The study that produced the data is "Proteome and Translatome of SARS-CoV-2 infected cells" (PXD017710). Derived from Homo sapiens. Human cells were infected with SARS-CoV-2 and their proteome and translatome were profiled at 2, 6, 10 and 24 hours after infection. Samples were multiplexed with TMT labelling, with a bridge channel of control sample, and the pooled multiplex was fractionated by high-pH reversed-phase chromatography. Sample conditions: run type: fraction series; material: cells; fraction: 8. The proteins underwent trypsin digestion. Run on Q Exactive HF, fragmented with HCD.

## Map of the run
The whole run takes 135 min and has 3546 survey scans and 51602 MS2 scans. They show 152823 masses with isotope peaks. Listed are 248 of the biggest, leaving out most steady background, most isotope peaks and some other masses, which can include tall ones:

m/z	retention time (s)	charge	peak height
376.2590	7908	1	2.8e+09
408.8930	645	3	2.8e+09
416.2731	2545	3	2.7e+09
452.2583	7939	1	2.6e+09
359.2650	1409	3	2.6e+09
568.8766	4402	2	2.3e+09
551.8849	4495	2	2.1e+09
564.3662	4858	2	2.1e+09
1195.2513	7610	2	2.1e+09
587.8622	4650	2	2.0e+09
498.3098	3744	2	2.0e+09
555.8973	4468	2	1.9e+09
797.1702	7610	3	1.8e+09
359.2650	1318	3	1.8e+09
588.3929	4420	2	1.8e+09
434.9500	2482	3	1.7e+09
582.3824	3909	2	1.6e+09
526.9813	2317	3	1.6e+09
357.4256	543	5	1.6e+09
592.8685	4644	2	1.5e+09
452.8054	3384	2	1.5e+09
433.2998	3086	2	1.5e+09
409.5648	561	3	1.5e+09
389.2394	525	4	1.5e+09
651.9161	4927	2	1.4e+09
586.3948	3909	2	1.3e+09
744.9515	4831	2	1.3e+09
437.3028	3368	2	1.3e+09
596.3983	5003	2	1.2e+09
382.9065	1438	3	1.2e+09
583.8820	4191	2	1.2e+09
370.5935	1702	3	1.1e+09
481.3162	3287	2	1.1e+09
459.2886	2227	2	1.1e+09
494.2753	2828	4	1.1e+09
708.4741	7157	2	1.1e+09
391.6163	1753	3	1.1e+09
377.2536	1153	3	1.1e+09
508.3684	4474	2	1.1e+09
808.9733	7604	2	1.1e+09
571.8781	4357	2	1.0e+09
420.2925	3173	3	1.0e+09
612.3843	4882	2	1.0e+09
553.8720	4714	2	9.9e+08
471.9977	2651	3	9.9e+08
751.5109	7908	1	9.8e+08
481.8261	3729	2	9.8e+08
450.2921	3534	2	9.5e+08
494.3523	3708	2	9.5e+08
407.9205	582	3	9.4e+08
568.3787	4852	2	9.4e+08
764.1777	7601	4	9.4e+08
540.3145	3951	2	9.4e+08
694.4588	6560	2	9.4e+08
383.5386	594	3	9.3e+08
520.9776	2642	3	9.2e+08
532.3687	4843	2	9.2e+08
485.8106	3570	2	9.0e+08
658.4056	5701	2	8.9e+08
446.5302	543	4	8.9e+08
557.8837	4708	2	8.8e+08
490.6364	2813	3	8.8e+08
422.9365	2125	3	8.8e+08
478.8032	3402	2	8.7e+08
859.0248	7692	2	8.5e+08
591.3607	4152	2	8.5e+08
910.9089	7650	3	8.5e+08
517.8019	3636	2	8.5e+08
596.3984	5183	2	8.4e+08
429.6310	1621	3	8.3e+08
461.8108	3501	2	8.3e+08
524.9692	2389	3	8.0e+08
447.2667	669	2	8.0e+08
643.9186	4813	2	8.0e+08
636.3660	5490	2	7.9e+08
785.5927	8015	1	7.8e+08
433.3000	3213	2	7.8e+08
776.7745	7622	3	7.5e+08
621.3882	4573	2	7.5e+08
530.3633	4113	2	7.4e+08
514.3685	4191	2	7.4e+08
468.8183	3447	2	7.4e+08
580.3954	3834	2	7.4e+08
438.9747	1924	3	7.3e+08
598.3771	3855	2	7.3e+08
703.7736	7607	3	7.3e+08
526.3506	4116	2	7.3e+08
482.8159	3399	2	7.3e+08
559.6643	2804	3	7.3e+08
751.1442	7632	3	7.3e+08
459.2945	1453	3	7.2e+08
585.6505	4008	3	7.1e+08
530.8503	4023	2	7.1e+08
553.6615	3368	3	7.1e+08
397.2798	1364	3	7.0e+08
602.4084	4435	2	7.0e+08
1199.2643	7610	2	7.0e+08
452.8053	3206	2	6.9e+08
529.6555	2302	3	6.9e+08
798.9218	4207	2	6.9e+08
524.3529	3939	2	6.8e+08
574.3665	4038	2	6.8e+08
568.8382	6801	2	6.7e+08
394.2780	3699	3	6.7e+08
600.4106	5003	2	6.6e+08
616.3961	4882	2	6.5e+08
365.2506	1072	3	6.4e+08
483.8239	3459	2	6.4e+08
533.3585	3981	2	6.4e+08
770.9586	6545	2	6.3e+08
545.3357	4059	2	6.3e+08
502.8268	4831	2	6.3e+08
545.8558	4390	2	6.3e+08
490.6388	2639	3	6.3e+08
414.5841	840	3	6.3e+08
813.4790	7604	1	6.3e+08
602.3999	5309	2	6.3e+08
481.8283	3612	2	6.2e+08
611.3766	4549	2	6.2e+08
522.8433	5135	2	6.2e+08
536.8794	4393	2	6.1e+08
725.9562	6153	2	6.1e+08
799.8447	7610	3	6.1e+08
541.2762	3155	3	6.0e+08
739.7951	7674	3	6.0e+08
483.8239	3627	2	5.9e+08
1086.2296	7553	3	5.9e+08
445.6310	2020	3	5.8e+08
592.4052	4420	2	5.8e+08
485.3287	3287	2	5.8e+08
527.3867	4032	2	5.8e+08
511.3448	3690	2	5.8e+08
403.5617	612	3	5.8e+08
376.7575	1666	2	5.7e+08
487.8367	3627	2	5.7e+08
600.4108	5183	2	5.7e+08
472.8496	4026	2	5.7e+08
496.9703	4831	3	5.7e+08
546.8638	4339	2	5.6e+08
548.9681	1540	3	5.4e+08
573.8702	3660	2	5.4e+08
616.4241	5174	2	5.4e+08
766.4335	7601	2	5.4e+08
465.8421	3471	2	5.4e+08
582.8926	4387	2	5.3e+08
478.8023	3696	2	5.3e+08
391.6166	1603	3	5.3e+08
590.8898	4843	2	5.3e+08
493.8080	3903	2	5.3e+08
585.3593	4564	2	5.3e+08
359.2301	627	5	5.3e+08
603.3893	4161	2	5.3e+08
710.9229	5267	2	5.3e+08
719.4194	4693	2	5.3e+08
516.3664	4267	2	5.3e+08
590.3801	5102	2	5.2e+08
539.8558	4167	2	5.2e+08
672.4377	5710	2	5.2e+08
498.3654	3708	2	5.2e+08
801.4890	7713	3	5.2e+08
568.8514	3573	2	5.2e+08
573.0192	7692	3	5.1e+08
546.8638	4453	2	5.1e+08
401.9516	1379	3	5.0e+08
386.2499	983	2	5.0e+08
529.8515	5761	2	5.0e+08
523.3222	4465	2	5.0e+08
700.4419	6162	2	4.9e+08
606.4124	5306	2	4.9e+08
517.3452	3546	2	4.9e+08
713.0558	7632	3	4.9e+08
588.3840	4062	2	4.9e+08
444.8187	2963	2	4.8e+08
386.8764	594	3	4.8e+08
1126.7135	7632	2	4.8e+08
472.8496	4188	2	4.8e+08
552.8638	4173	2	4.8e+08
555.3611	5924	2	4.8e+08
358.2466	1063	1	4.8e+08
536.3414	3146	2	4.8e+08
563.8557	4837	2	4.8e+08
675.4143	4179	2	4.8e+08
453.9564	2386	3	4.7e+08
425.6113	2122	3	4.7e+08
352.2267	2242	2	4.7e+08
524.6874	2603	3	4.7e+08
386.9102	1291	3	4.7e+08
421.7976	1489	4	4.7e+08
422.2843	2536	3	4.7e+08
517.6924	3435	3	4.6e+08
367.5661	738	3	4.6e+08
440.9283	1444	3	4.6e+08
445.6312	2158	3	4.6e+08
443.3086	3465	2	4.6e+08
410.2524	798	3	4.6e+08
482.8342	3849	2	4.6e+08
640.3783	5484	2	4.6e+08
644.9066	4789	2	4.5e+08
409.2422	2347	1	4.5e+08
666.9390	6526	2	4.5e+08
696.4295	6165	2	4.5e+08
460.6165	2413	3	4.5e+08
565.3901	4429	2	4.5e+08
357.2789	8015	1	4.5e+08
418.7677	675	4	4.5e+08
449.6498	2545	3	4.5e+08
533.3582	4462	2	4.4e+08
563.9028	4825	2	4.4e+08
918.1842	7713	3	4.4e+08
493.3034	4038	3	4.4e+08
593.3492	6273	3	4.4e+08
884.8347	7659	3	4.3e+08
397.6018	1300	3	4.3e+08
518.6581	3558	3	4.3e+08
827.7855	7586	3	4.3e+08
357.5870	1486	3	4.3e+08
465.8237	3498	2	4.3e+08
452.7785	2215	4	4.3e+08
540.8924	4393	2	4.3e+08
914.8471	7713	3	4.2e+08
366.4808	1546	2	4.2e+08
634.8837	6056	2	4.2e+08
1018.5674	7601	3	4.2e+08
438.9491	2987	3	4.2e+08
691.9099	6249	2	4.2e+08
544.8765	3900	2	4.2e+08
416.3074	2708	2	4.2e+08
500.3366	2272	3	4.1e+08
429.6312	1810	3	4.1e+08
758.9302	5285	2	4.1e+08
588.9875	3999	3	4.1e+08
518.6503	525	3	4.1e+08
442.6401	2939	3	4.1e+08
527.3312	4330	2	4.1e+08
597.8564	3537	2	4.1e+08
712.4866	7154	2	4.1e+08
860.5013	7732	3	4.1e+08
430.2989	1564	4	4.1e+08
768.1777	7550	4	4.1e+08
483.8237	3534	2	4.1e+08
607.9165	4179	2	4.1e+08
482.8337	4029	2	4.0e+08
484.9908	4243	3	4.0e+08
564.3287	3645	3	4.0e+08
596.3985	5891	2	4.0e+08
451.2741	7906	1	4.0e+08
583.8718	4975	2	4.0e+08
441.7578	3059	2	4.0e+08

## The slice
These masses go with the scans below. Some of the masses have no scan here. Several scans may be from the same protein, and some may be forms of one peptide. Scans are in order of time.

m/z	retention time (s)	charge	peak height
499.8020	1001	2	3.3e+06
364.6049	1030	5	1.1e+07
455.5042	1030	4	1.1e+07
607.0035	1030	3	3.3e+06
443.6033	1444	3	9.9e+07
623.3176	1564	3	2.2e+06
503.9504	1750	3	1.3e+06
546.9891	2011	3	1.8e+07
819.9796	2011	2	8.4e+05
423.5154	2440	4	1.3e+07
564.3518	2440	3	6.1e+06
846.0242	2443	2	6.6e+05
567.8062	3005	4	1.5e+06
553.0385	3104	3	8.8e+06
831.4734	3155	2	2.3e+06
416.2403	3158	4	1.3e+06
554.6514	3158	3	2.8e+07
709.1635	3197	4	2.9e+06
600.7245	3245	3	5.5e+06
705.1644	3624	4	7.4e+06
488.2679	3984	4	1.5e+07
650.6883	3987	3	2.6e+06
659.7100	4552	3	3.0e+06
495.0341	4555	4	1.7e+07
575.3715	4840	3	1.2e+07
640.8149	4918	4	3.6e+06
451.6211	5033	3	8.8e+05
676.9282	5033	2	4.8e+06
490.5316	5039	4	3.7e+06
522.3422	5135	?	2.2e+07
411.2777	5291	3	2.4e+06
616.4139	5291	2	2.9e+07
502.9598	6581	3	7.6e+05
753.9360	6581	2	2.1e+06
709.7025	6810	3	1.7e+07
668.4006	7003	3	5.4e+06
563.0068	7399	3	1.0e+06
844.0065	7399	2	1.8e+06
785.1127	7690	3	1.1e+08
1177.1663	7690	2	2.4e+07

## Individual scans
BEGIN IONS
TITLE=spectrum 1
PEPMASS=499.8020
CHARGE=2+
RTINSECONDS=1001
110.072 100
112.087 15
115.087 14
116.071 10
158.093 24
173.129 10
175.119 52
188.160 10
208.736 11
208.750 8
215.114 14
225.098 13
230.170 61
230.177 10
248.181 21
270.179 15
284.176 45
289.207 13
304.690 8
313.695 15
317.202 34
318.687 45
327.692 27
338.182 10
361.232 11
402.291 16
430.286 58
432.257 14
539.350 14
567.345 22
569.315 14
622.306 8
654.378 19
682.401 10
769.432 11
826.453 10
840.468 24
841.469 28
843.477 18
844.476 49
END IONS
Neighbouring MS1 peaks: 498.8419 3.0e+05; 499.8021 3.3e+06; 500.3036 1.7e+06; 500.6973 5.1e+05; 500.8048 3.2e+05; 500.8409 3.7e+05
Peptide call: (tmt)-SLHSLGR (prob. 0.98)
From: Methylthioribose-1-phosphate isomerase (MRI1, Q9BV20)
What each peak is:
110.072  immonium H
112.087  immonium R-NH3
158.093  y1-NH3
175.119  y1
215.114  y2-NH3
225.098  int. HS
230.170  intact tag
289.207  a1
317.202  b1
318.687  b4-H2O++
327.692  b4++
338.182  int. LHS
402.291  a2
430.286  b2
432.257  y4
539.350  a3
567.345  b3
569.315  y5
654.378  b4
682.401  y6

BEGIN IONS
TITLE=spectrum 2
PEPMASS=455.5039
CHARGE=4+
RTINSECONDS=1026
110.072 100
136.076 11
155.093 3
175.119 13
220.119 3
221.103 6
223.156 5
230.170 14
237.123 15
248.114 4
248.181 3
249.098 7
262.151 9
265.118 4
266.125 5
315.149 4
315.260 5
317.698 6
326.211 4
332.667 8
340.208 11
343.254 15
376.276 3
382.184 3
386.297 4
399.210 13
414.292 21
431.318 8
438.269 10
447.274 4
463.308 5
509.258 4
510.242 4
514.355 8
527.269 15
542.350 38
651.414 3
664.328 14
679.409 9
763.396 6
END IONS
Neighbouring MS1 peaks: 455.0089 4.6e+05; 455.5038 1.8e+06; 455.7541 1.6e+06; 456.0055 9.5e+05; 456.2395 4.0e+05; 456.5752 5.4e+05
Peptide call: (tmt)-LAQHITYVHQHSR (prob. 0.99)
From: DNA replication licensing factor MCM7 (MCM7, P33993)
What each peak is:
110.072  immonium H
136.076  immonium Y
175.119  y1
230.170  intact tag
237.123  int. TY-CO
262.151  y2
265.118  int. TY
266.125  int. QH
315.260  a1
332.667  y5++
340.208  b4++
343.254  b1
382.184  y3-NH3
386.297  a2
399.210  y3
414.292  b2
438.269  b6-H2O++
447.274  b6++
509.258  y4-H2O
510.242  y4-NH3
514.355  a3
527.269  y4
542.350  b3
651.414  a4
664.328  y5
679.409  b4
763.396  y6

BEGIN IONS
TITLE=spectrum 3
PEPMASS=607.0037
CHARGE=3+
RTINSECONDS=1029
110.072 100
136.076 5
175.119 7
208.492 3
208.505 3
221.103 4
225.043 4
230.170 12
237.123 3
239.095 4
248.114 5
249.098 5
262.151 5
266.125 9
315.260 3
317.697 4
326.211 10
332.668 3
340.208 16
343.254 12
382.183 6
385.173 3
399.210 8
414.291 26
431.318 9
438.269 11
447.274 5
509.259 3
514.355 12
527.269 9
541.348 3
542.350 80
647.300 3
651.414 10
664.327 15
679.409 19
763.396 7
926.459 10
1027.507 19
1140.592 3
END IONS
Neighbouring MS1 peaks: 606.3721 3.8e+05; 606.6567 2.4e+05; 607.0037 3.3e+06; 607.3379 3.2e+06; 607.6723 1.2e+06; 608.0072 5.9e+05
The same neutral mass as scan 2, in a different charge state and at about the same time. Shared peaks include that scan's b6++, y1, y2, y3, y4, y5, y5++ and y6.
Peptide call: (tmt)-LAQHITYVHQHSR (prob. 0.99)
From: DNA replication licensing factor MCM7 (MCM7, P33993)
What each peak is:
110.072  immonium H
136.076  immonium Y
175.119  y1
230.170  intact tag
262.151  y2
266.125  int. QH
315.260  a1
332.668  y5++
340.208  b4++
343.254  b1
382.183  y3-NH3
399.210  y3
414.291  b2
438.269  b6-H2O++
447.274  b6++
509.259  y4-H2O
514.355  a3
527.269  y4
542.350  b3
647.300  y5-NH3
651.414  a4
664.327  y5
679.409  b4
763.396  y6
926.459  y7
1027.507  y8
1140.592  y9

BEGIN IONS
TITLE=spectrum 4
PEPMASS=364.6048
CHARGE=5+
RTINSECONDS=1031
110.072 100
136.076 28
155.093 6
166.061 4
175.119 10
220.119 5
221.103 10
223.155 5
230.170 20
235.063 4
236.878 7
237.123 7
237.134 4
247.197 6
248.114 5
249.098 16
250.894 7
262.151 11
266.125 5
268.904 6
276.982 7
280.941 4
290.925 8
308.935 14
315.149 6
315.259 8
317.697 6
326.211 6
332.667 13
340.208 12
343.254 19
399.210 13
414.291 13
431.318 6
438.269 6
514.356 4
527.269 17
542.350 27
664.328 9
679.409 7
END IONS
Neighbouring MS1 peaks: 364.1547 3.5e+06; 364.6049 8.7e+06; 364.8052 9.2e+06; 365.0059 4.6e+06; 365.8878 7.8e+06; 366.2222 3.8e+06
The same neutral mass as scan 2, in a different charge state and at about the same time. The peaks in common include that scan's b4, b4++, y1, y2, y3, y4, y5 and y5++.
Peptide call: (tmt)-LAQHITYVHQHSR (prob. 0.99)
From: DNA replication licensing factor MCM7 (MCM7, P33993)
What each peak is:
110.072  immonium H
136.076  immonium Y
175.119  y1
230.170  intact tag
237.134  int. VH
262.151  y2
266.125  int. QH
315.259  a1
332.667  y5++
340.208  b4++
343.254  b1
399.210  y3
414.291  b2
438.269  b6-H2O++
514.356  a3
527.269  y4
542.350  b3
664.328  y5
679.409  b4

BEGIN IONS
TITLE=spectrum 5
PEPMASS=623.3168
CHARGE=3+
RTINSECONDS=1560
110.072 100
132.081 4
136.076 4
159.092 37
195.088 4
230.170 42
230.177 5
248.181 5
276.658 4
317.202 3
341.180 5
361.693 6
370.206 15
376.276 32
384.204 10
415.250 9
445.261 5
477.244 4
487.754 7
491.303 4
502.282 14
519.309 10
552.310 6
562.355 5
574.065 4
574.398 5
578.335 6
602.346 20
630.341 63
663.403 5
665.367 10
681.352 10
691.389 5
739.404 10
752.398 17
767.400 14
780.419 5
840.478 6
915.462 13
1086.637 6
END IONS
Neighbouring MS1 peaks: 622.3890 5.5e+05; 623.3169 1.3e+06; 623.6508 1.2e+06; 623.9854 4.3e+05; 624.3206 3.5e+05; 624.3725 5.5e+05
Peptide call: (tmt)-SQGQHWYSSSDK(tmt) (prob. 0.99)
From: Isoform B of Caspase-10 (CASP10, Q92851-2) (or a close relative)
What each peak is:
110.072  immonium H
136.076  immonium Y
159.092  immonium W
230.170  intact tag
317.202  b1
376.276  y1
384.204  b5++
445.261  b2
477.244  b6++
491.303  y2
502.282  b3
578.335  y3
602.346  a4
630.341  b4
665.367  y4
739.404  a5
752.398  y5
767.400  b5
915.462  y6

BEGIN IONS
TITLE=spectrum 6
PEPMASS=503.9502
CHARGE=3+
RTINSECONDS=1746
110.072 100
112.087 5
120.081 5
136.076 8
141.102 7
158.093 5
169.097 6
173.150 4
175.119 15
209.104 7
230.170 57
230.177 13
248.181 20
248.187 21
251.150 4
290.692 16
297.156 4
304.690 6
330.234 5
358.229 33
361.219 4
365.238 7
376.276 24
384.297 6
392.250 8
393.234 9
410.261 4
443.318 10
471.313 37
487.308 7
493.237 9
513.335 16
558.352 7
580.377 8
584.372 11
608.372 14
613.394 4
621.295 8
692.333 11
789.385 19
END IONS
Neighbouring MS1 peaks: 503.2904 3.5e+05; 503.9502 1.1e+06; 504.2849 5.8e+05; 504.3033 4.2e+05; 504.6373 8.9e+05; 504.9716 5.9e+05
Peptide call: (tmt)-QIHLPAQSGSSR (prob. 0.99)
From: Mitochondrial tRNA methylthiotransferase CDK5RAP1 (CDK5RAP1, Q96SZ6)
What each peak is:
110.072  immonium H
112.087  immonium R-NH3
141.102  int. PA-CO
158.093  y1-NH3
169.097  int. PA
175.119  y1
230.170  intact tag
251.150  int. IH
297.156  int. PAQ
304.690  b3++
330.234  a1
358.229  b1
443.318  a2
471.313  b2
493.237  y5
580.377  a3
608.372  b3
621.295  y6
692.333  y7
789.385  y8

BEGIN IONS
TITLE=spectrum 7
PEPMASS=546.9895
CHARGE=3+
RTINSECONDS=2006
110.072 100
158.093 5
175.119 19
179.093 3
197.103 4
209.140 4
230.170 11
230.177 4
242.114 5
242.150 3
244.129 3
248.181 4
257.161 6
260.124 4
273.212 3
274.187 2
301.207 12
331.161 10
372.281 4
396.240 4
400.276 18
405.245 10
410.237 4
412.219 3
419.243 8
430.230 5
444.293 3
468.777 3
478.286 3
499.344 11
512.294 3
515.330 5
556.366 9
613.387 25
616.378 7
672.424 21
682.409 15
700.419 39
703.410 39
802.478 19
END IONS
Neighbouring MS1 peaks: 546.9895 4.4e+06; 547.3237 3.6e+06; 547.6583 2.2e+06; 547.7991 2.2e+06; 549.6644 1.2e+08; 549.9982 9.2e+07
Peptide call: (tmt)-AVVGGSHVSTAAVVR (prob. 0.99)
From: Probable D-lactate dehydrogenase, mitochondrial (LDHD, Q86WU2)
What each peak is:
110.072  immonium H
158.093  y1-NH3
175.119  y1
230.170  intact tag
242.114  int. STA-H2O
242.150  int. AAV
244.129  int. TAA
257.161  y2-NH3
260.124  int. STA
273.212  a1
274.187  y2
301.207  b1
331.161  int. STAA
372.281  a2
400.276  b2
410.237  b7-H2O++
419.243  b7++
444.293  y4
468.777  b8++
499.344  b3
512.294  b9++
515.330  y5
556.366  b4
613.387  b5
616.378  y6
672.424  a6
682.409  b6-H2O
700.419  b6
703.410  y7
802.478  y8

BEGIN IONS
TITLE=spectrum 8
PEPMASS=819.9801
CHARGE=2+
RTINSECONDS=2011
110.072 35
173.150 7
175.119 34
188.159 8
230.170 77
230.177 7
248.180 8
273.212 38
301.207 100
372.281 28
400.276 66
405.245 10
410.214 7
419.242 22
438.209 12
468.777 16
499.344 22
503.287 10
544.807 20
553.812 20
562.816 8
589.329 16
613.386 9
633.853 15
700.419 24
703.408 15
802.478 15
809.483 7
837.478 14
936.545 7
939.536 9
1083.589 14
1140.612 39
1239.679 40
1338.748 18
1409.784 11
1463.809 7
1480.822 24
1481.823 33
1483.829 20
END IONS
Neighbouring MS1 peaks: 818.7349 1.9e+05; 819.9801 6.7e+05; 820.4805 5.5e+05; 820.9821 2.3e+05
Same neutral mass as scan 7, in a different charge state and at about the same time. Recurring here: scan 7's b3, b5, b6, b7++, b8++, y1, y7 and y8.
Peptide call: (tmt)-AVVGGSHVSTAAVVR (prob. 0.99)
From: Probable D-lactate dehydrogenase, mitochondrial (LDHD, Q86WU2)
What each peak is:
110.072  immonium H
175.119  y1
230.170  intact tag
273.212  a1
301.207  b1
372.281  a2
400.276  b2
419.242  b7++
468.777  b8++
499.344  b3
503.287  b9-H2O++
553.812  b10-H2O++
562.816  b10++
589.329  b11-H2O++
613.386  b5
633.853  b12++
700.419  b6
703.408  y7
802.478  y8
809.483  a7
837.478  b7
936.545  b8
939.536  y9
1083.589  y11
1140.612  y12
1239.679  y13
1338.748  y14

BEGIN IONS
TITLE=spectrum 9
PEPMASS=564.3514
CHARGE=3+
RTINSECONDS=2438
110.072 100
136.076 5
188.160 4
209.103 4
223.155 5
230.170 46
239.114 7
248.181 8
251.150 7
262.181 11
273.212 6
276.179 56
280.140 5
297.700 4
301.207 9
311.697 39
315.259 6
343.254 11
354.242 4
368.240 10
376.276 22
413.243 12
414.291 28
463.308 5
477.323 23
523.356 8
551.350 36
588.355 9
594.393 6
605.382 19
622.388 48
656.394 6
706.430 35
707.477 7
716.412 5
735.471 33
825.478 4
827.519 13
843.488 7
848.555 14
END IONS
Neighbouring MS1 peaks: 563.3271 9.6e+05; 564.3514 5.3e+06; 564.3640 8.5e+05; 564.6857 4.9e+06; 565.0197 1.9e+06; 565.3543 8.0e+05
Peptide call: (tmt)-LAHALLHTQTK(tmt) (prob. 0.99)
From: Rab3 GTPase-activating protein non-catalytic subunit (RAB3GAP2, Q9H2M9)
What each peak is:
110.072  immonium H
209.103  int. AH
223.155  int. LH-CO
230.170  intact tag
239.114  int. HT
251.150  int. LH
276.179  b3++
280.140  int. AHA
311.697  b4++
315.259  a1
343.254  b1
368.240  b5++
376.276  y1
413.243  y5-H2O++
414.291  b2
477.323  y2
523.356  a3
551.350  b3
588.355  y3-NH3
594.393  a4
605.382  y3
622.388  b4
706.430  y4
707.477  a5
735.471  b5
825.478  y5-H2O
843.488  y5
848.555  b6

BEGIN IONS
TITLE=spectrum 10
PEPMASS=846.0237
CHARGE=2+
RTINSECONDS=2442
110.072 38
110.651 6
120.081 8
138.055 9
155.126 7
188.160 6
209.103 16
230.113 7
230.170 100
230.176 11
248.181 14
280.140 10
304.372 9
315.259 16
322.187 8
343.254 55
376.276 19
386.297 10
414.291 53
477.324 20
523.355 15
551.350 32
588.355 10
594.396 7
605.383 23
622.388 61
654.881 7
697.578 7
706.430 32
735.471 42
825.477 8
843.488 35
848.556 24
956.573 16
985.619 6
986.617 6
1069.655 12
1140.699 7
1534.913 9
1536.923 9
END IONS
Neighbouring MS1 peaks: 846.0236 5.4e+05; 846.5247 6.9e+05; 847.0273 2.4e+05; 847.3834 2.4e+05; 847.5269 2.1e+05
Same neutral mass as scan 9, at another charge and at about the same time. Shared peaks include that scan's b4, b5, b6, y1, y2, y3, y4 and y5.
Peptide call: (tmt)-LAHALLHTQTK(tmt) (prob. 0.99)
From: Rab3 GTPase-activating protein non-catalytic subunit (RAB3GAP2, Q9H2M9)
What each peak is:
110.072  immonium H
209.103  int. AH
230.113  int. TQ
230.170  intact tag
280.140  int. AHA
315.259  a1
322.187  int. HAL
343.254  b1
376.276  y1
386.297  a2
414.291  b2
477.324  y2
523.355  a3
551.350  b3
588.355  y3-NH3
594.396  a4
605.383  y3
622.388  b4
706.430  y4
735.471  b5
825.477  y5-H2O
843.488  y5
848.556  b6
956.573  y6
985.619  b7
986.617  b7 M+1
1069.655  y7
1140.699  y8

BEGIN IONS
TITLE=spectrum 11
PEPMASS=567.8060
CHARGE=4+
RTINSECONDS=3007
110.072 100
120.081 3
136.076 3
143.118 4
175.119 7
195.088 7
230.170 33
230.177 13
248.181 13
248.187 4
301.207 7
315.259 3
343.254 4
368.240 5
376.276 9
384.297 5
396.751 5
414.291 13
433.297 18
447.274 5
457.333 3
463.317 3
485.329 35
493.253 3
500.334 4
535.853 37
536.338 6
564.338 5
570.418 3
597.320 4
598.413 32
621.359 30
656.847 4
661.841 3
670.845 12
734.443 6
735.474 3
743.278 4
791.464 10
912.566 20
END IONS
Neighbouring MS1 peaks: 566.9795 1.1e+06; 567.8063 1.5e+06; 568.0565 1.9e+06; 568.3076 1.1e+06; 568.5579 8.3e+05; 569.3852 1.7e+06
Peptide call: (tmt)-ALALHGTC(cam)TGEHGIGMGK(tmt) (prob. 0.99)
From: Probable D-lactate dehydrogenase, mitochondrial (LDHD, Q86WU2)
What each peak is:
110.072  immonium H
195.088  int. HG
230.170  intact tag
301.207  b1
368.240  b5++
376.276  y1
396.751  b6++
414.291  b2
433.297  y2
447.274  b7++
457.333  a3
485.329  b3
493.253  b12+++
564.338  y3
570.418  a4
597.320  b10-H2O++
598.413  b4
621.359  y4
661.841  b11-H2O++
670.845  b11++
734.443  y5
735.474  b5
791.464  y6

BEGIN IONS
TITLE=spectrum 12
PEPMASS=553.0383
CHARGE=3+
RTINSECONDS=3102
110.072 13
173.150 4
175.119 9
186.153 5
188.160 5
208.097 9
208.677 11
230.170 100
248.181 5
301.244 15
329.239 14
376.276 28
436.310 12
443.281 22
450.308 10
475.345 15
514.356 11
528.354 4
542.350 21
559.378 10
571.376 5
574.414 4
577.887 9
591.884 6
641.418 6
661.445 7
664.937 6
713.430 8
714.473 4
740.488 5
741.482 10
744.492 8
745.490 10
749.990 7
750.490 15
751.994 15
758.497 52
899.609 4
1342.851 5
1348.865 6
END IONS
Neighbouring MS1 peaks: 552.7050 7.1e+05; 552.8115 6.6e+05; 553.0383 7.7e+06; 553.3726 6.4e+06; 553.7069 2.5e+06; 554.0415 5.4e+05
Peptide call: (tmt)-VNVK(tmt)PSVVK(tmt) (prob. 0.99)
From: Zinc finger CCCH domain-containing protein 11A (ZC3H11A, O75152)
What each peak is:
230.170  intact tag
301.244  a1
329.239  b1
376.276  y1
443.281  b2
450.308  b4++
475.345  y2
514.356  a3
542.350  b3
571.376  int. NVK(tmt)
574.414  y3
591.884  b7++
641.418  b8++
661.445  y4
664.937  y8++
740.488  y5-H2O
758.497  y5
899.609  b4

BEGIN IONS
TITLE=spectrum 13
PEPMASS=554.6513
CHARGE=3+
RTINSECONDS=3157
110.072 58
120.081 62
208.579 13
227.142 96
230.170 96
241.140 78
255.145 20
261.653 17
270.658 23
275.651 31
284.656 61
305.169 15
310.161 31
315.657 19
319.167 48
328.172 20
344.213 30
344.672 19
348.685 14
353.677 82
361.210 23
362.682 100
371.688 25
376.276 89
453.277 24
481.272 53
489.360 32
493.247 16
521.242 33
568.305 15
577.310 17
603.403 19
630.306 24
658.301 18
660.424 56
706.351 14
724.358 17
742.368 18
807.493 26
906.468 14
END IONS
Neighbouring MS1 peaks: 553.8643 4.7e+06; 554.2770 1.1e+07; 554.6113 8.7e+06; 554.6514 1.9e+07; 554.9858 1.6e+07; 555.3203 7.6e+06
Peptide call: (tmt)-GGHSSSLFGNIK(tmt) (prob. 0.99)
From: Mannosyl-oligosaccharide 1,2-alpha-mannosidase IA (MAN1A1, P33908)
What each peak is:
110.072  immonium H
120.081  immonium F
230.170  intact tag
241.140  b3++
275.651  b4-H2O++
284.656  b4++
319.167  b5-H2O++
328.172  b5++
344.213  b2
362.682  b6-H2O++
371.688  b6++
376.276  y1
453.277  a3
481.272  b3
489.360  y2
568.305  b4
603.403  y3
660.424  y4
724.358  b6-H2O
742.368  b6
807.493  y5

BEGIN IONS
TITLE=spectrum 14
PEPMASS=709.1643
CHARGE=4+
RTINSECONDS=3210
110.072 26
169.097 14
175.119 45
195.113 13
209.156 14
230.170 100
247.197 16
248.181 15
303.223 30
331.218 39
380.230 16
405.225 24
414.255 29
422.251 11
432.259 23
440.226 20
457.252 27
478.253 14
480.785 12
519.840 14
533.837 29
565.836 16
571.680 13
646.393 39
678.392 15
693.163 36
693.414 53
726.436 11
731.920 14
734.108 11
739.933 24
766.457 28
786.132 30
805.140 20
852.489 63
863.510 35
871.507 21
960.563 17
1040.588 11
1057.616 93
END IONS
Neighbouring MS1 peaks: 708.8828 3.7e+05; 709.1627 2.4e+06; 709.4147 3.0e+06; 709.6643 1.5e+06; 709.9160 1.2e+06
Peptide call: (tmt)-TM(ox)PPTK(tmt)PQPPARPPPPVLPANR (prob. 0.90)
From: Programmed cell death 6-interacting protein (PDCD6IP, Q8WUM4)
What each peak is:
169.097  int. PA
175.119  y1
195.113  int. PP
230.170  intact tag
303.223  a1
331.218  b1
414.255  b2-CH4SO
422.251  int. PPAR
432.259  y8++
440.226  y4-NH3
457.252  y4
478.253  b2
480.785  y9++
565.836  b6++
678.392  b8++
693.163  prec-CH4SO++++
693.414  prec-CH4SO++++ M+1
739.933  y14++
766.457  y7
786.132  y20+++
852.489  y16++
863.510  y8
960.563  y9
1040.588  y10-NH3
1057.616  y10

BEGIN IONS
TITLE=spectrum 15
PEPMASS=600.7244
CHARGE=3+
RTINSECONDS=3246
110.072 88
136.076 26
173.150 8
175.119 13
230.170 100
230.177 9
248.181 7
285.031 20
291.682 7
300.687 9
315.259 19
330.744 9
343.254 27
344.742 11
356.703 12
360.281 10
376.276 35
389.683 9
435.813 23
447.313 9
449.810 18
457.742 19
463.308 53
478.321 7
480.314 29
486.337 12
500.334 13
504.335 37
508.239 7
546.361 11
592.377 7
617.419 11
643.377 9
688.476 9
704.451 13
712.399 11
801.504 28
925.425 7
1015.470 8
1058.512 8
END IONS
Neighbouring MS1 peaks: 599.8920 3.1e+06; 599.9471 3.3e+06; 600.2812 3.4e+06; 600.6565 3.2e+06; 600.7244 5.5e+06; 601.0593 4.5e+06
Peptide call: (tmt)-TK(tmt)PLTPSIGAK(tmt) (prob. 0.99)
From: Cyclin-dependent kinase 13 (CDK13, Q14004)
What each peak is:
230.170  intact tag
344.742  b2++
376.276  y1
447.313  y2
449.810  b4++
500.334  b5++
504.335  y3
592.377  b7++
617.419  y4
688.476  b2
704.451  y5
801.504  y6

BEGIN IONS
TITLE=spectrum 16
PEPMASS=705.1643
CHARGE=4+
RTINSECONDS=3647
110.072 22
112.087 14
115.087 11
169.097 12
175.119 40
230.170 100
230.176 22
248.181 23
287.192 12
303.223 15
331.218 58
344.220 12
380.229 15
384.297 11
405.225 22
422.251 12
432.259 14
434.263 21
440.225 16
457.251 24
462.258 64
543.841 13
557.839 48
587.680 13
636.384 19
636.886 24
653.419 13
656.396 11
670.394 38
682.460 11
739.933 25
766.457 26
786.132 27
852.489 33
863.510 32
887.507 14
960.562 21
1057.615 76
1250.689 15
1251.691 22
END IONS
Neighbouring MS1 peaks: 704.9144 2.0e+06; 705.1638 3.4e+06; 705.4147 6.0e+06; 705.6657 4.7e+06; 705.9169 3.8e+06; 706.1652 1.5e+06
Compared with scan 14, this peptide measures about 16.00 Da lighter. Recurring here: that scan's y7, y8, y8++, y9, y10, y14++, y16++ and y20+++. Shifted by that mass, divided by the ion's charge: scan 14's b2 to 462.258, b6++ to 557.839, b8++ to 670.394.
Peptide call: (tmt)-TMPPTK(tmt)PQPPARPPPPVLPANR (prob. 0.90)
From: Programmed cell death 6-interacting protein (PDCD6IP, Q8WUM4)
What each peak is:
112.087  immonium R-NH3
169.097  int. PA
175.119  y1
230.170  intact tag
303.223  a1
331.218  b1
422.251  int. PPAR
432.259  y8++
434.263  a2
440.225  y4-NH3
457.251  y4
462.258  b2
557.839  b6++
587.680  b12+++
653.419  int. PPTK(tmt)
670.394  b8++
739.933  y14++
766.457  y7
786.132  y20+++
852.489  y16++
863.510  y8
960.562  y9
1057.615  y10

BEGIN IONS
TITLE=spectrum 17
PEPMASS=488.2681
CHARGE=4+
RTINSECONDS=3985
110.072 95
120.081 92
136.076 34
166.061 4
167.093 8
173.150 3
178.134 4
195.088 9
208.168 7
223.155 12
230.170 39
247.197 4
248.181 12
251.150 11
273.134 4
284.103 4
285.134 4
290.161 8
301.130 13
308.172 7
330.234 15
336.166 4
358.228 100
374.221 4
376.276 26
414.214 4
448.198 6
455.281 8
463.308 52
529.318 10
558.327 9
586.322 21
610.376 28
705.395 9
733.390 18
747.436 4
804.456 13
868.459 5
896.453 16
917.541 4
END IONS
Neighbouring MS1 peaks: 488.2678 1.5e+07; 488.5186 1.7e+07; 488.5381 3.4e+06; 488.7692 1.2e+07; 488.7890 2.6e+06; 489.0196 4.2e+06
Peptide call: (tmt)-QPMFYHLGHFSK(tmt) (prob. 0.99)
From: Lysosomal acid glucosylceramidase (GBA1, P04062)
What each peak is:
110.072  immonium H
120.081  immonium F
136.076  immonium Y
167.093  int. GH-CO
195.088  int. GH
223.155  y2-H2O++
230.170  intact tag
251.150  int. HL
273.134  int. YH-CO
285.134  int. HF
301.130  int. YH
308.172  int. HLG
330.234  a1
358.228  b1
374.221  y4++
376.276  y1
414.214  int. YHL
448.198  int. FYH
455.281  b2
463.308  y2
558.327  a3
586.322  b3
610.376  y3
705.395  a4
733.390  b4
747.436  y4
804.456  y5
868.459  a5
896.453  b5
917.541  y6

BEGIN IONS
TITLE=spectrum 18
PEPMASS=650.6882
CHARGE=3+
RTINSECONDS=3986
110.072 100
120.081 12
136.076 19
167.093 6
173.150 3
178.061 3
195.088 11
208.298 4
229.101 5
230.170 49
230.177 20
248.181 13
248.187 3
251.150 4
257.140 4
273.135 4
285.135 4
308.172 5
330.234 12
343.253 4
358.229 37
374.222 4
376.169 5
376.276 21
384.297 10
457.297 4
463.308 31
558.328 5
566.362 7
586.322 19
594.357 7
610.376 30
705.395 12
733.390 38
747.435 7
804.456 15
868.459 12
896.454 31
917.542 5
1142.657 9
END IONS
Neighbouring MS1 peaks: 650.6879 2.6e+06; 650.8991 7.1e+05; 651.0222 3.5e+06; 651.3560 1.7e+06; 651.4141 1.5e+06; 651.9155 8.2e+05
Same neutral mass as scan 17, in a different charge state and at about the same time. The peaks in common include scan 17's b5, y1, y2, y3, y4, y4++, y5 and y6.
Peptide call: (tmt)-QPMFYHLGHFSK(tmt) (prob. 0.99)
From: Lysosomal acid glucosylceramidase (GBA1, P04062)
What each peak is:
110.072  immonium H
120.081  immonium F
136.076  immonium Y
167.093  int. GH-CO
195.088  int. GH
229.101  int. PM
230.170  intact tag
251.150  int. HL
257.140  int. HF-CO
285.135  int. HF
308.172  int. HLG
330.234  a1
358.229  b1
374.222  y4++
376.169  int. PMF
376.276  y1
463.308  y2
558.328  a3
586.322  b3
610.376  y3
705.395  a4
733.390  b4
747.435  y4
804.456  y5
868.459  a5
896.454  b5
917.542  y6

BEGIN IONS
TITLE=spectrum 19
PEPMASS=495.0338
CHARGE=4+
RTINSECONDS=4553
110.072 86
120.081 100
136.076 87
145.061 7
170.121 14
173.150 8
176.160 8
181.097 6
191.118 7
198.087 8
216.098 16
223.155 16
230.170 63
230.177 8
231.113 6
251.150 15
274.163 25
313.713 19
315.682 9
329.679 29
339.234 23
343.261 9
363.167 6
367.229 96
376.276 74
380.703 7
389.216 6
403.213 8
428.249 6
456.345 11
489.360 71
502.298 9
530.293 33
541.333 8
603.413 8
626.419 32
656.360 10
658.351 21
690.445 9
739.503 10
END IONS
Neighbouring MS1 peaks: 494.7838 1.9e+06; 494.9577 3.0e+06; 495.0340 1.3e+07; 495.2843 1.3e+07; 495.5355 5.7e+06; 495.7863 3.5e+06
Peptide call: (tmt)-HYQFASGAFLHIK(tmt) (prob. 0.99)
From: Programmed cell death 6-interacting protein (PDCD6IP, Q8WUM4)
What each peak is:
110.072  immonium H
120.081  immonium F
136.076  immonium Y
145.061  int. SG
198.087  int. ASG-H2O
216.098  int. ASG
223.155  int. LH-CO
230.170  intact tag
251.150  int. LH
313.713  y3++
329.679  b3++
339.234  a1
363.167  int. FASG
367.229  b1
376.276  y1
389.216  int. GAFL
403.213  b4++
489.360  y2
502.298  a2
530.293  b2
626.419  y3
658.351  b3
739.503  y4

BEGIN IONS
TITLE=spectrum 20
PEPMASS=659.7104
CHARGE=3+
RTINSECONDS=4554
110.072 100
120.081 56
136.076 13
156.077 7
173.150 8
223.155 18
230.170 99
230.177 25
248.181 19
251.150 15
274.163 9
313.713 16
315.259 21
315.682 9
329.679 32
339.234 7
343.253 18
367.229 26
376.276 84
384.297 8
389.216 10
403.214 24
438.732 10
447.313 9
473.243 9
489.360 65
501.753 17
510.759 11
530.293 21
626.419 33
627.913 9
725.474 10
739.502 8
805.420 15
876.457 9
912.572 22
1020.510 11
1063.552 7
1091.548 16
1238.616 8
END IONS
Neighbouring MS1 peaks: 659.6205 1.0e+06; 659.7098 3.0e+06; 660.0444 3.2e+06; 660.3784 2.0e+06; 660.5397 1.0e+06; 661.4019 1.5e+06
The same neutral mass as scan 19, in a different charge state and at about the same time. The peaks in common include that scan's b2, b3++, b4++, y1, y2, y3, y3++ and y4.
Peptide call: (tmt)-HYQFASGAFLHIK(tmt) (prob. 0.99)
From: Programmed cell death 6-interacting protein (PDCD6IP, Q8WUM4)
What each peak is:
110.072  immonium H
120.081  immonium F
136.076  immonium Y
223.155  int. LH-CO
230.170  intact tag
251.150  int. LH
313.713  y3++
329.679  b3++
339.234  a1
367.229  b1
376.276  y1
389.216  int. GAFL
403.214  b4++
438.732  b5++
473.243  b6-H2O++
489.360  y2
501.753  b7-H2O++
510.759  b7++
530.293  b2
626.419  y3
739.502  y4
805.420  b4
876.457  b5
1020.510  b7
1063.552  a8
1091.548  b8
1238.616  b9

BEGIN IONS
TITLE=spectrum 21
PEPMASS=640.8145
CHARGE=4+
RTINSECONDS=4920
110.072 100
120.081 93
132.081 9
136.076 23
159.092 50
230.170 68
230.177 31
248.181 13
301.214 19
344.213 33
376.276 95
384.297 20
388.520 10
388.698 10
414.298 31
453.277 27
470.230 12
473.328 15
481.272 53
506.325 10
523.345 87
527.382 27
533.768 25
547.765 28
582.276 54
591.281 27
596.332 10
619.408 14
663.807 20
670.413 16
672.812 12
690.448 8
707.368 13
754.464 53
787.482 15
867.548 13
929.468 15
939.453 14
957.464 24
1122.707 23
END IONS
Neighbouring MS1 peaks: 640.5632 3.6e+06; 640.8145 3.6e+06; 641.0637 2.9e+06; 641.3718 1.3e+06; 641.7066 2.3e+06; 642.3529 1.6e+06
Peptide call: (tmt)-NHPESYHSYMWNNFFK(tmt) isolated at M+1 (prob. 0.99)
From: Glucosamine-6-phosphate deaminase 2 (GNPDA2, Q8TDQ7)
What each peak is:
110.072  immonium H
120.081  immonium F
136.076  immonium Y
159.092  immonium W
230.170  intact tag
344.213  b1
376.276  y1
388.698  b5-H2O++
453.277  a2
470.230  b6-H2O++
481.272  b2
523.345  y2
547.765  b7++
582.276  b8-H2O++
591.281  b8++
663.807  b9-H2O++
670.413  y3
672.812  b9++
707.368  b4
929.468  a6
939.453  b6-H2O
957.464  b6

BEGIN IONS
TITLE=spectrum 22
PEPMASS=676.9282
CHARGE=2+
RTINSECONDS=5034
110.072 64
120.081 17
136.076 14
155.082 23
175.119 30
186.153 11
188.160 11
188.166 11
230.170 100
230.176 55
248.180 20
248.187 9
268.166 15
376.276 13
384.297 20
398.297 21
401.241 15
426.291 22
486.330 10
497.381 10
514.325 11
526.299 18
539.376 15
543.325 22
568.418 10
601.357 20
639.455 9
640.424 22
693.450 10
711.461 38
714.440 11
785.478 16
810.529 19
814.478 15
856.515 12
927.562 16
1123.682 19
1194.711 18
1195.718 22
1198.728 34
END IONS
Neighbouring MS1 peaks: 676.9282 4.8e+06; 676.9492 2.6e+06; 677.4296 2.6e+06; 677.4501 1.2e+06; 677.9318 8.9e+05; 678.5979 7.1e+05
Peptide call: (tmt)-PVLTAVPGITR (prob. 0.99)
From: Zinc finger CCCH domain-containing protein 11A (ZC3H11A, O75152)
What each peak is:
175.119  y1
230.170  intact tag
268.166  int. AVP
398.297  a2
426.291  b2
526.299  y5-NH3
539.376  b3
543.325  y5
640.424  b4
693.450  b5-H2O
711.461  b5
810.529  b6
814.478  y8
927.562  y9

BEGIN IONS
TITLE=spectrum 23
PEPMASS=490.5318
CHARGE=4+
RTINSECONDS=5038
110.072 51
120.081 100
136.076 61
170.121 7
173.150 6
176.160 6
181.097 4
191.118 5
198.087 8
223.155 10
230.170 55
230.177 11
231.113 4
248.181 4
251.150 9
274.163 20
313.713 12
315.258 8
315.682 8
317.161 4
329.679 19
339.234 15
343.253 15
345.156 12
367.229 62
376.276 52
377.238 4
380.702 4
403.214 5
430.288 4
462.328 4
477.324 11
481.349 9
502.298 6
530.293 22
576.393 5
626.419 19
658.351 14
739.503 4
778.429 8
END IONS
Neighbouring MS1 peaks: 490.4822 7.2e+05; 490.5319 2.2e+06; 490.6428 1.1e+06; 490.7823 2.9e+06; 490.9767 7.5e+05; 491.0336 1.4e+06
Compared with scan 19, the neutral mass is about 18.01 Da lighter. Recurring here: scan 19's b2, b3, b3++, b4++, y1, y3, y3++ and y4.
Peptide call: (tmt)-HYQFAS(-h2o)GAFLHIK(tmt) (prob. 0.85)
From: Programmed cell death 6-interacting protein (PDCD6IP, Q8WUM4)
What each peak is:
110.072  immonium H
120.081  immonium F
136.076  immonium Y
198.087  int. AS(-h2o)G
223.155  int. LH-CO
230.170  intact tag
251.150  int. LH
313.713  y3++
329.679  b3++
339.234  a1
345.156  int. FAS(-h2o)G
367.229  b1
376.276  y1
403.214  b4++
502.298  a2
530.293  b2
626.419  y3
658.351  b3
739.503  y4

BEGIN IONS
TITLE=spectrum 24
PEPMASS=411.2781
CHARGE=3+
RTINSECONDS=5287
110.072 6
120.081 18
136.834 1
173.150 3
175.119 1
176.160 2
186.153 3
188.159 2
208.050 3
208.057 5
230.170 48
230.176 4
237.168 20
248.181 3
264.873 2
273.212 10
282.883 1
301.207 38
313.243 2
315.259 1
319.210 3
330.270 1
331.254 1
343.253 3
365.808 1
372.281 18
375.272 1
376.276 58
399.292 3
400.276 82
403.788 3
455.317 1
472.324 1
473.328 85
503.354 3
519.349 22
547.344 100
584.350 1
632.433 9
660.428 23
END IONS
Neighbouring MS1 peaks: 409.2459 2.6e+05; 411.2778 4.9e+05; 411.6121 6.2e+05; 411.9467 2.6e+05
Peptide call: (tmt)-AVFLVPK(tmt) (prob. 0.95)
From: Rab3 GTPase-activating protein non-catalytic subunit (RAB3GAP2, Q9H2M9)
What each peak is:
120.081  immonium F
230.170  intact tag
237.168  y2++
273.212  a1
301.207  b1
372.281  a2
376.276  y1
400.276  b2
455.317  y2-H2O
473.328  y2
519.349  a3
547.344  b3
632.433  a4
660.428  b4

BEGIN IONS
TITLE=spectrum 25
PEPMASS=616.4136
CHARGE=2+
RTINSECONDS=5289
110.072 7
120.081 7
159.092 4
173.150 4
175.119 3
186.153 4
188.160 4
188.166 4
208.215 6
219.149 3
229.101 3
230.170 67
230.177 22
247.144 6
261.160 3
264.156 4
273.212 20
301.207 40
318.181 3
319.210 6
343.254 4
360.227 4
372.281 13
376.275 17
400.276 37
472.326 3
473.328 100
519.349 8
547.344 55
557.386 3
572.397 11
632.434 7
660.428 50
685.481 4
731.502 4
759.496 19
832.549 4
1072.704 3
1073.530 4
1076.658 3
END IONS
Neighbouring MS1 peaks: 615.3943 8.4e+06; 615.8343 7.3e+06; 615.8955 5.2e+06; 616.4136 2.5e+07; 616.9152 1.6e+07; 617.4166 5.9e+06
Same neutral mass as scan 24, in a different charge state and at about the same time. Shared peaks include scan 24's b1, b2, b3, b4, y1 and y2.
Peptide call: (tmt)-AVFLVPK(tmt) (prob. 0.99)
From: Rab3 GTPase-activating protein non-catalytic subunit (RAB3GAP2, Q9H2M9)
What each peak is:
120.081  immonium F
219.149  int. VF-CO
230.170  intact tag
247.144  int. VF
261.160  int. FL
273.212  a1
301.207  b1
360.227  int. VFL
372.281  a2
376.275  y1
400.276  b2
473.328  y2
519.349  a3
547.344  b3
572.397  y3
632.434  a4
660.428  b4
685.481  y4
731.502  a5
759.496  b5
832.549  y5

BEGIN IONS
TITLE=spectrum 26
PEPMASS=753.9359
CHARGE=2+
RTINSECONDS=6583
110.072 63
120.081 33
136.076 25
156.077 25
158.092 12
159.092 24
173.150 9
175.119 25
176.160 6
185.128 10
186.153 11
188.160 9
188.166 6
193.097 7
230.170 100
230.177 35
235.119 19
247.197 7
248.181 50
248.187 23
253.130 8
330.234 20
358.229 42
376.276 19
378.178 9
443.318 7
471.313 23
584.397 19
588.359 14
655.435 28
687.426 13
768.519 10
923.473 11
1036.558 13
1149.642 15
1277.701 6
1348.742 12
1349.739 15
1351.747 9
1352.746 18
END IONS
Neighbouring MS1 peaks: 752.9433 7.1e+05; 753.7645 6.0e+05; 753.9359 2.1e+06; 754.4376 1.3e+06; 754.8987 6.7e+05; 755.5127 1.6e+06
Peptide call: (tmt)-QILALTGWGYR (prob. 0.99)
From: Maspardin (SPG21, Q9NZD8)
What each peak is:
136.076  immonium Y
158.092  y1-NH3
159.092  immonium W
175.119  y1
230.170  intact tag
330.234  a1
358.229  b1
378.178  y3-NH3
443.318  a2
471.313  b2
584.397  b3
655.435  b4
768.519  b5
923.473  y8
1036.558  y9
1149.642  y10

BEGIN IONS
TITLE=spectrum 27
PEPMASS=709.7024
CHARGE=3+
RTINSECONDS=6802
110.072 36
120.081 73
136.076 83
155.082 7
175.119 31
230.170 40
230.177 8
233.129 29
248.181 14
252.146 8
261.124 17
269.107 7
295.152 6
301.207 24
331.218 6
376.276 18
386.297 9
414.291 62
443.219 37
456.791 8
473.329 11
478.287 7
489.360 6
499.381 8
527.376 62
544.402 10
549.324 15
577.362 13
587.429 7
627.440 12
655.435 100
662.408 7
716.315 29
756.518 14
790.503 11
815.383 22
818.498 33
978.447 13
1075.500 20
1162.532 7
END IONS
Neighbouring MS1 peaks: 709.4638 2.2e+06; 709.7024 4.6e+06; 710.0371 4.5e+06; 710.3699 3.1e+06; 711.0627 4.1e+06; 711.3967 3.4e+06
Peptide call: (tmt)-ALIQYFSPYVSADMHR (prob. 0.99)
From: COP9 signalosome complex subunit 1 (GPS1, Q13098)
What each peak is:
110.072  immonium H
120.081  immonium F
136.076  immonium Y
175.119  y1
230.170  intact tag
233.129  int. PY-CO
261.124  int. PY
269.107  int. MH
295.152  y2-NH3
301.207  b1
386.297  a2
414.291  b2
443.219  y3
499.381  a3
527.376  b3
627.440  a4
655.435  b4
716.315  y6
790.503  a5
815.383  y7
818.498  b5
978.447  y8
1075.500  y9
1162.532  y10

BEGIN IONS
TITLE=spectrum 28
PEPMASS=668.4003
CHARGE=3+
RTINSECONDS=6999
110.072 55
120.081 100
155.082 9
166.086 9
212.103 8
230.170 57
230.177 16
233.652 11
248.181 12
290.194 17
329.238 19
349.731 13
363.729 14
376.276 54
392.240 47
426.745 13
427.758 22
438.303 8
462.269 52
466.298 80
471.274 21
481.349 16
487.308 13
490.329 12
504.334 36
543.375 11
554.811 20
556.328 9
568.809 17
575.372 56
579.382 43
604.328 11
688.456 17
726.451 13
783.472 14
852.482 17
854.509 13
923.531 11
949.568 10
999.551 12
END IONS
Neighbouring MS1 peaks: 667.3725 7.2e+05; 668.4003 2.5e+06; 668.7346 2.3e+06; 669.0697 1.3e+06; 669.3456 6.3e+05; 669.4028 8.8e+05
Peptide call: (tmt)-VHLFGASLGGFLAQK(tmt) (prob. 0.99)
From: Maspardin (SPG21, Q9NZD8)
What each peak is:
110.072  immonium H
120.081  immonium F
230.170  intact tag
233.652  b2++
290.194  b3++
329.238  b1
363.729  b4++
376.276  y1
392.240  b5++
427.758  b6++
438.303  a2
462.269  b7-H2O++
466.298  b2
471.274  b7++
487.308  y2-NH3
504.334  y2
556.328  b9++
575.372  y3
579.382  b3
688.456  y4
726.451  b4
783.472  b5
854.509  b6
923.531  b7-H2O
949.568  y7

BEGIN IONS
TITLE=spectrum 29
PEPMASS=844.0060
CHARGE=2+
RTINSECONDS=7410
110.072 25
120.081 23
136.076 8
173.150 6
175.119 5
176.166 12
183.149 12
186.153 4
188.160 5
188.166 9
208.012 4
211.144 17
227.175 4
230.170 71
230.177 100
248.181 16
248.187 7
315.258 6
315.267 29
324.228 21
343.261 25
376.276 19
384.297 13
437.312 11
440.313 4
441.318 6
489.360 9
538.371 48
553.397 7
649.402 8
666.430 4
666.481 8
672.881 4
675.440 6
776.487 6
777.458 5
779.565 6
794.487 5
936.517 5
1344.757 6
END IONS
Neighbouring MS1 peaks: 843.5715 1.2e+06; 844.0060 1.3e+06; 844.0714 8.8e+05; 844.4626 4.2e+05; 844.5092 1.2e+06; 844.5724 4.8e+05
Peptide call: (tmt)-LPPTLC(cam)TWLK(tmt) (prob. 0.99)
From: Rab3 GTPase-activating protein non-catalytic subunit (RAB3GAP2, Q9H2M9)
What each peak is:
230.170  intact tag
315.258  a1
376.276  y1
489.360  y2
672.881  y9++
675.440  y3
776.487  y4
936.517  y5
1344.757  y9

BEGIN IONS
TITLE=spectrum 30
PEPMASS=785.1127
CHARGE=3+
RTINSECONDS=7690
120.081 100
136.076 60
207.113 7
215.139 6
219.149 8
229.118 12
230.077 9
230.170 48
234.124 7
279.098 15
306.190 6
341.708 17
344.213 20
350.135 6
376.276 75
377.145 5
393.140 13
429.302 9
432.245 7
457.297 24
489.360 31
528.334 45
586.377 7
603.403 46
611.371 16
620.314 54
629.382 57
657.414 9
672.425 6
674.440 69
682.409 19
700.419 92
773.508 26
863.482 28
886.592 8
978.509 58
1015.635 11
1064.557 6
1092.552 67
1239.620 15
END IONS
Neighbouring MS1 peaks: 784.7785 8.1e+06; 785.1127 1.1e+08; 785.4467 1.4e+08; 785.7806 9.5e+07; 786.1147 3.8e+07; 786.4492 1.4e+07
Peptide call: (tmt)-NLATAYDNFVELVANLK(tmt) (prob. 0.99)
From: Programmed cell death 6-interacting protein (PDCD6IP, Q8WUM4)
What each peak is:
120.081  immonium F
136.076  immonium Y
229.118  int. VE
230.077  int. DN
230.170  intact tag
279.098  int. YD
344.213  b1
350.135  int. AYD
376.276  y1
377.145  int. DNF
393.140  int. YDN
429.302  a2
457.297  b2
489.360  y2
528.334  b3
586.377  y3-NH3
603.403  y3
611.371  b4-H2O
629.382  b4
657.414  y4-NH3
672.425  a5
674.440  y4
682.409  b5-H2O
700.419  b5
773.508  y5
863.482  b6
886.592  y6
978.509  b7
1015.635  y7
1064.557  a8
1092.552  b8
1239.620  b9

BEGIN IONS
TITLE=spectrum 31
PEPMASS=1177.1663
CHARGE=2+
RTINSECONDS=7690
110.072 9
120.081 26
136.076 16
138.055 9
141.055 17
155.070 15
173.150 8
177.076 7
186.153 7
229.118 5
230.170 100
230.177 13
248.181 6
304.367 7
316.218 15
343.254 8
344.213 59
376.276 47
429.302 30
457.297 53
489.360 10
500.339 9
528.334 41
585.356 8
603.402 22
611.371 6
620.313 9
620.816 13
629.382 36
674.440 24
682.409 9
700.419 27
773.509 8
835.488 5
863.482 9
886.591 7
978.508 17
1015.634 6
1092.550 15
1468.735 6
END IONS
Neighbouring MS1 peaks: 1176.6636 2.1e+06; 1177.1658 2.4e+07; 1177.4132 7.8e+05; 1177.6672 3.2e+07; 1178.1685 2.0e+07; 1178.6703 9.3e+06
The same neutral mass as scan 30, in a different charge state and at about the same time. Shared peaks include that scan's b8, y1, y2, y3, y4, y5, y6 and y7.
Peptide call: (tmt)-NLATAYDNFVELVANLK(tmt) (prob. 0.99)
From: Programmed cell death 6-interacting protein (PDCD6IP, Q8WUM4)
What each peak is:
120.081  immonium F
136.076  immonium Y
229.118  int. VE
230.170  intact tag
316.218  a1
344.213  b1
376.276  y1
429.302  a2
457.297  b2
489.360  y2
500.339  a3
528.334  b3
603.402  y3
611.371  b4-H2O
629.382  b4
674.440  y4
682.409  b5-H2O
700.419  b5
773.509  y5
835.488  a6
863.482  b6
886.591  y6
978.508  b7
1015.634  y7
1092.550  b8

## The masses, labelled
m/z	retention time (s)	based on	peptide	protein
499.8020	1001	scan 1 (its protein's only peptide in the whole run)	(tmt)-SLHSLGR	MRI1 (rests on one peptide)
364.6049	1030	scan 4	(tmt)-LAQHITYVHQHSR	MCM7
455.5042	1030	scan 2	(tmt)-LAQHITYVHQHSR	MCM7
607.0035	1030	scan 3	(tmt)-LAQHITYVHQHSR	MCM7
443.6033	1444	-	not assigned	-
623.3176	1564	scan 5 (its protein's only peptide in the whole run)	(tmt)-SQGQHWYSSSDK(tmt)	CASP10 (or a close relative) (rests on one peptide)
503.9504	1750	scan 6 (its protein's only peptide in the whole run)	(tmt)-QIHLPAQSGSSR	CDK5RAP1 (rests on one peptide)
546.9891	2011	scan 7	(tmt)-AVVGGSHVSTAAVVR	LDHD
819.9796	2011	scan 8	(tmt)-AVVGGSHVSTAAVVR	LDHD
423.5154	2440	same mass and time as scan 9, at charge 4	(tmt)-LAHALLHTQTK(tmt)	RAB3GAP2
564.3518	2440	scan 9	(tmt)-LAHALLHTQTK(tmt)	RAB3GAP2
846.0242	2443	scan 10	(tmt)-LAHALLHTQTK(tmt)	RAB3GAP2
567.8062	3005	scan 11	(tmt)-ALALHGTC(cam)TGEHGIGMGK(tmt)	LDHD
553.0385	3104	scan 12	(tmt)-VNVK(tmt)PSVVK(tmt)	ZC3H11A
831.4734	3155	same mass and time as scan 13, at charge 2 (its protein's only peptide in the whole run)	(tmt)-GGHSSSLFGNIK(tmt)	MAN1A1 (rests on one peptide)
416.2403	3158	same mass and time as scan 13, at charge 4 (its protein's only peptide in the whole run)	(tmt)-GGHSSSLFGNIK(tmt)	MAN1A1 (rests on one peptide)
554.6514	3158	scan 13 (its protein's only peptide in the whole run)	(tmt)-GGHSSSLFGNIK(tmt)	MAN1A1 (rests on one peptide)
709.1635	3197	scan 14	(tmt)-TM(ox)PPTK(tmt)PQPPARPPPPVLPANR	PDCD6IP
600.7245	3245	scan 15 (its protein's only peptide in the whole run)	(tmt)-TK(tmt)PLTPSIGAK(tmt)	CDK13 (rests on one peptide)
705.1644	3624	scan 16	(tmt)-TMPPTK(tmt)PQPPARPPPPVLPANR	PDCD6IP
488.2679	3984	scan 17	(tmt)-QPMFYHLGHFSK(tmt)	GBA1
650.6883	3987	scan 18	(tmt)-QPMFYHLGHFSK(tmt)	GBA1
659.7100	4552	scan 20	(tmt)-HYQFASGAFLHIK(tmt)	PDCD6IP
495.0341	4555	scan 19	(tmt)-HYQFASGAFLHIK(tmt)	PDCD6IP
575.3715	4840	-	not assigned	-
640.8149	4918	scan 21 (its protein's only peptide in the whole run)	(tmt)-NHPESYHSYMWNNFFK(tmt) isolated at M+1	GNPDA2 (rests on one peptide)
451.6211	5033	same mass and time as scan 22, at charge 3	(tmt)-PVLTAVPGITR	ZC3H11A
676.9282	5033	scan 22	(tmt)-PVLTAVPGITR	ZC3H11A
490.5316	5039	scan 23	(tmt)-HYQFAS(-h2o)GAFLHIK(tmt)	PDCD6IP
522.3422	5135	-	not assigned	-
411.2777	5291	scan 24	(tmt)-AVFLVPK(tmt)	RAB3GAP2
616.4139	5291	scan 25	(tmt)-AVFLVPK(tmt)	RAB3GAP2
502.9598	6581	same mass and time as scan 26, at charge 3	(tmt)-QILALTGWGYR	SPG21
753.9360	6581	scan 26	(tmt)-QILALTGWGYR	SPG21
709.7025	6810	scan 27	(tmt)-ALIQYFSPYVSADMHR	GPS1
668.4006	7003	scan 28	(tmt)-VHLFGASLGGFLAQK(tmt)	SPG21
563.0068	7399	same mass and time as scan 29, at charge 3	(tmt)-LPPTLC(cam)TWLK(tmt)	RAB3GAP2
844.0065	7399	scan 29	(tmt)-LPPTLC(cam)TWLK(tmt)	RAB3GAP2
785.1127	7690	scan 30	(tmt)-NLATAYDNFVELVANLK(tmt)	PDCD6IP
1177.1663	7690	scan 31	(tmt)-NLATAYDNFVELVANLK(tmt)	PDCD6IP

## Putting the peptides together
- Scans 7, 8 and 11: 2 peptides of Probable D-lactate dehydrogenase, mitochondrial (LDHD, Q86WU2). These scans cover residues 37-51 and 455-472 of its 507 residues.
- Scans 9, 10, 24, 25 and 29: 3 peptides of Rab3 GTPase-activating protein non-catalytic subunit (RAB3GAP2, Q9H2M9). These scans cover residues 97-103, 1312-1322 and 1331-1340 of its 1393 residues.
- Scans 12 and 22: 2 peptides of Zinc finger CCCH domain-containing protein 11A (ZC3H11A, O75152). These scans cover residues 596-606 and 651-659 of its 810 residues.
- Scans 14, 16, 19, 20, 23, 30 and 31: 3 peptides of Programmed cell death 6-interacting protein (PDCD6IP, Q8WUM4). These scans cover residues 152-164, 655-671 and 746-767 of its 868 residues.
- Scans 26 and 28: 2 peptides of Maspardin (SPG21, Q9NZD8). These scans cover residues 62-72 and 103-117 of its 308 residues.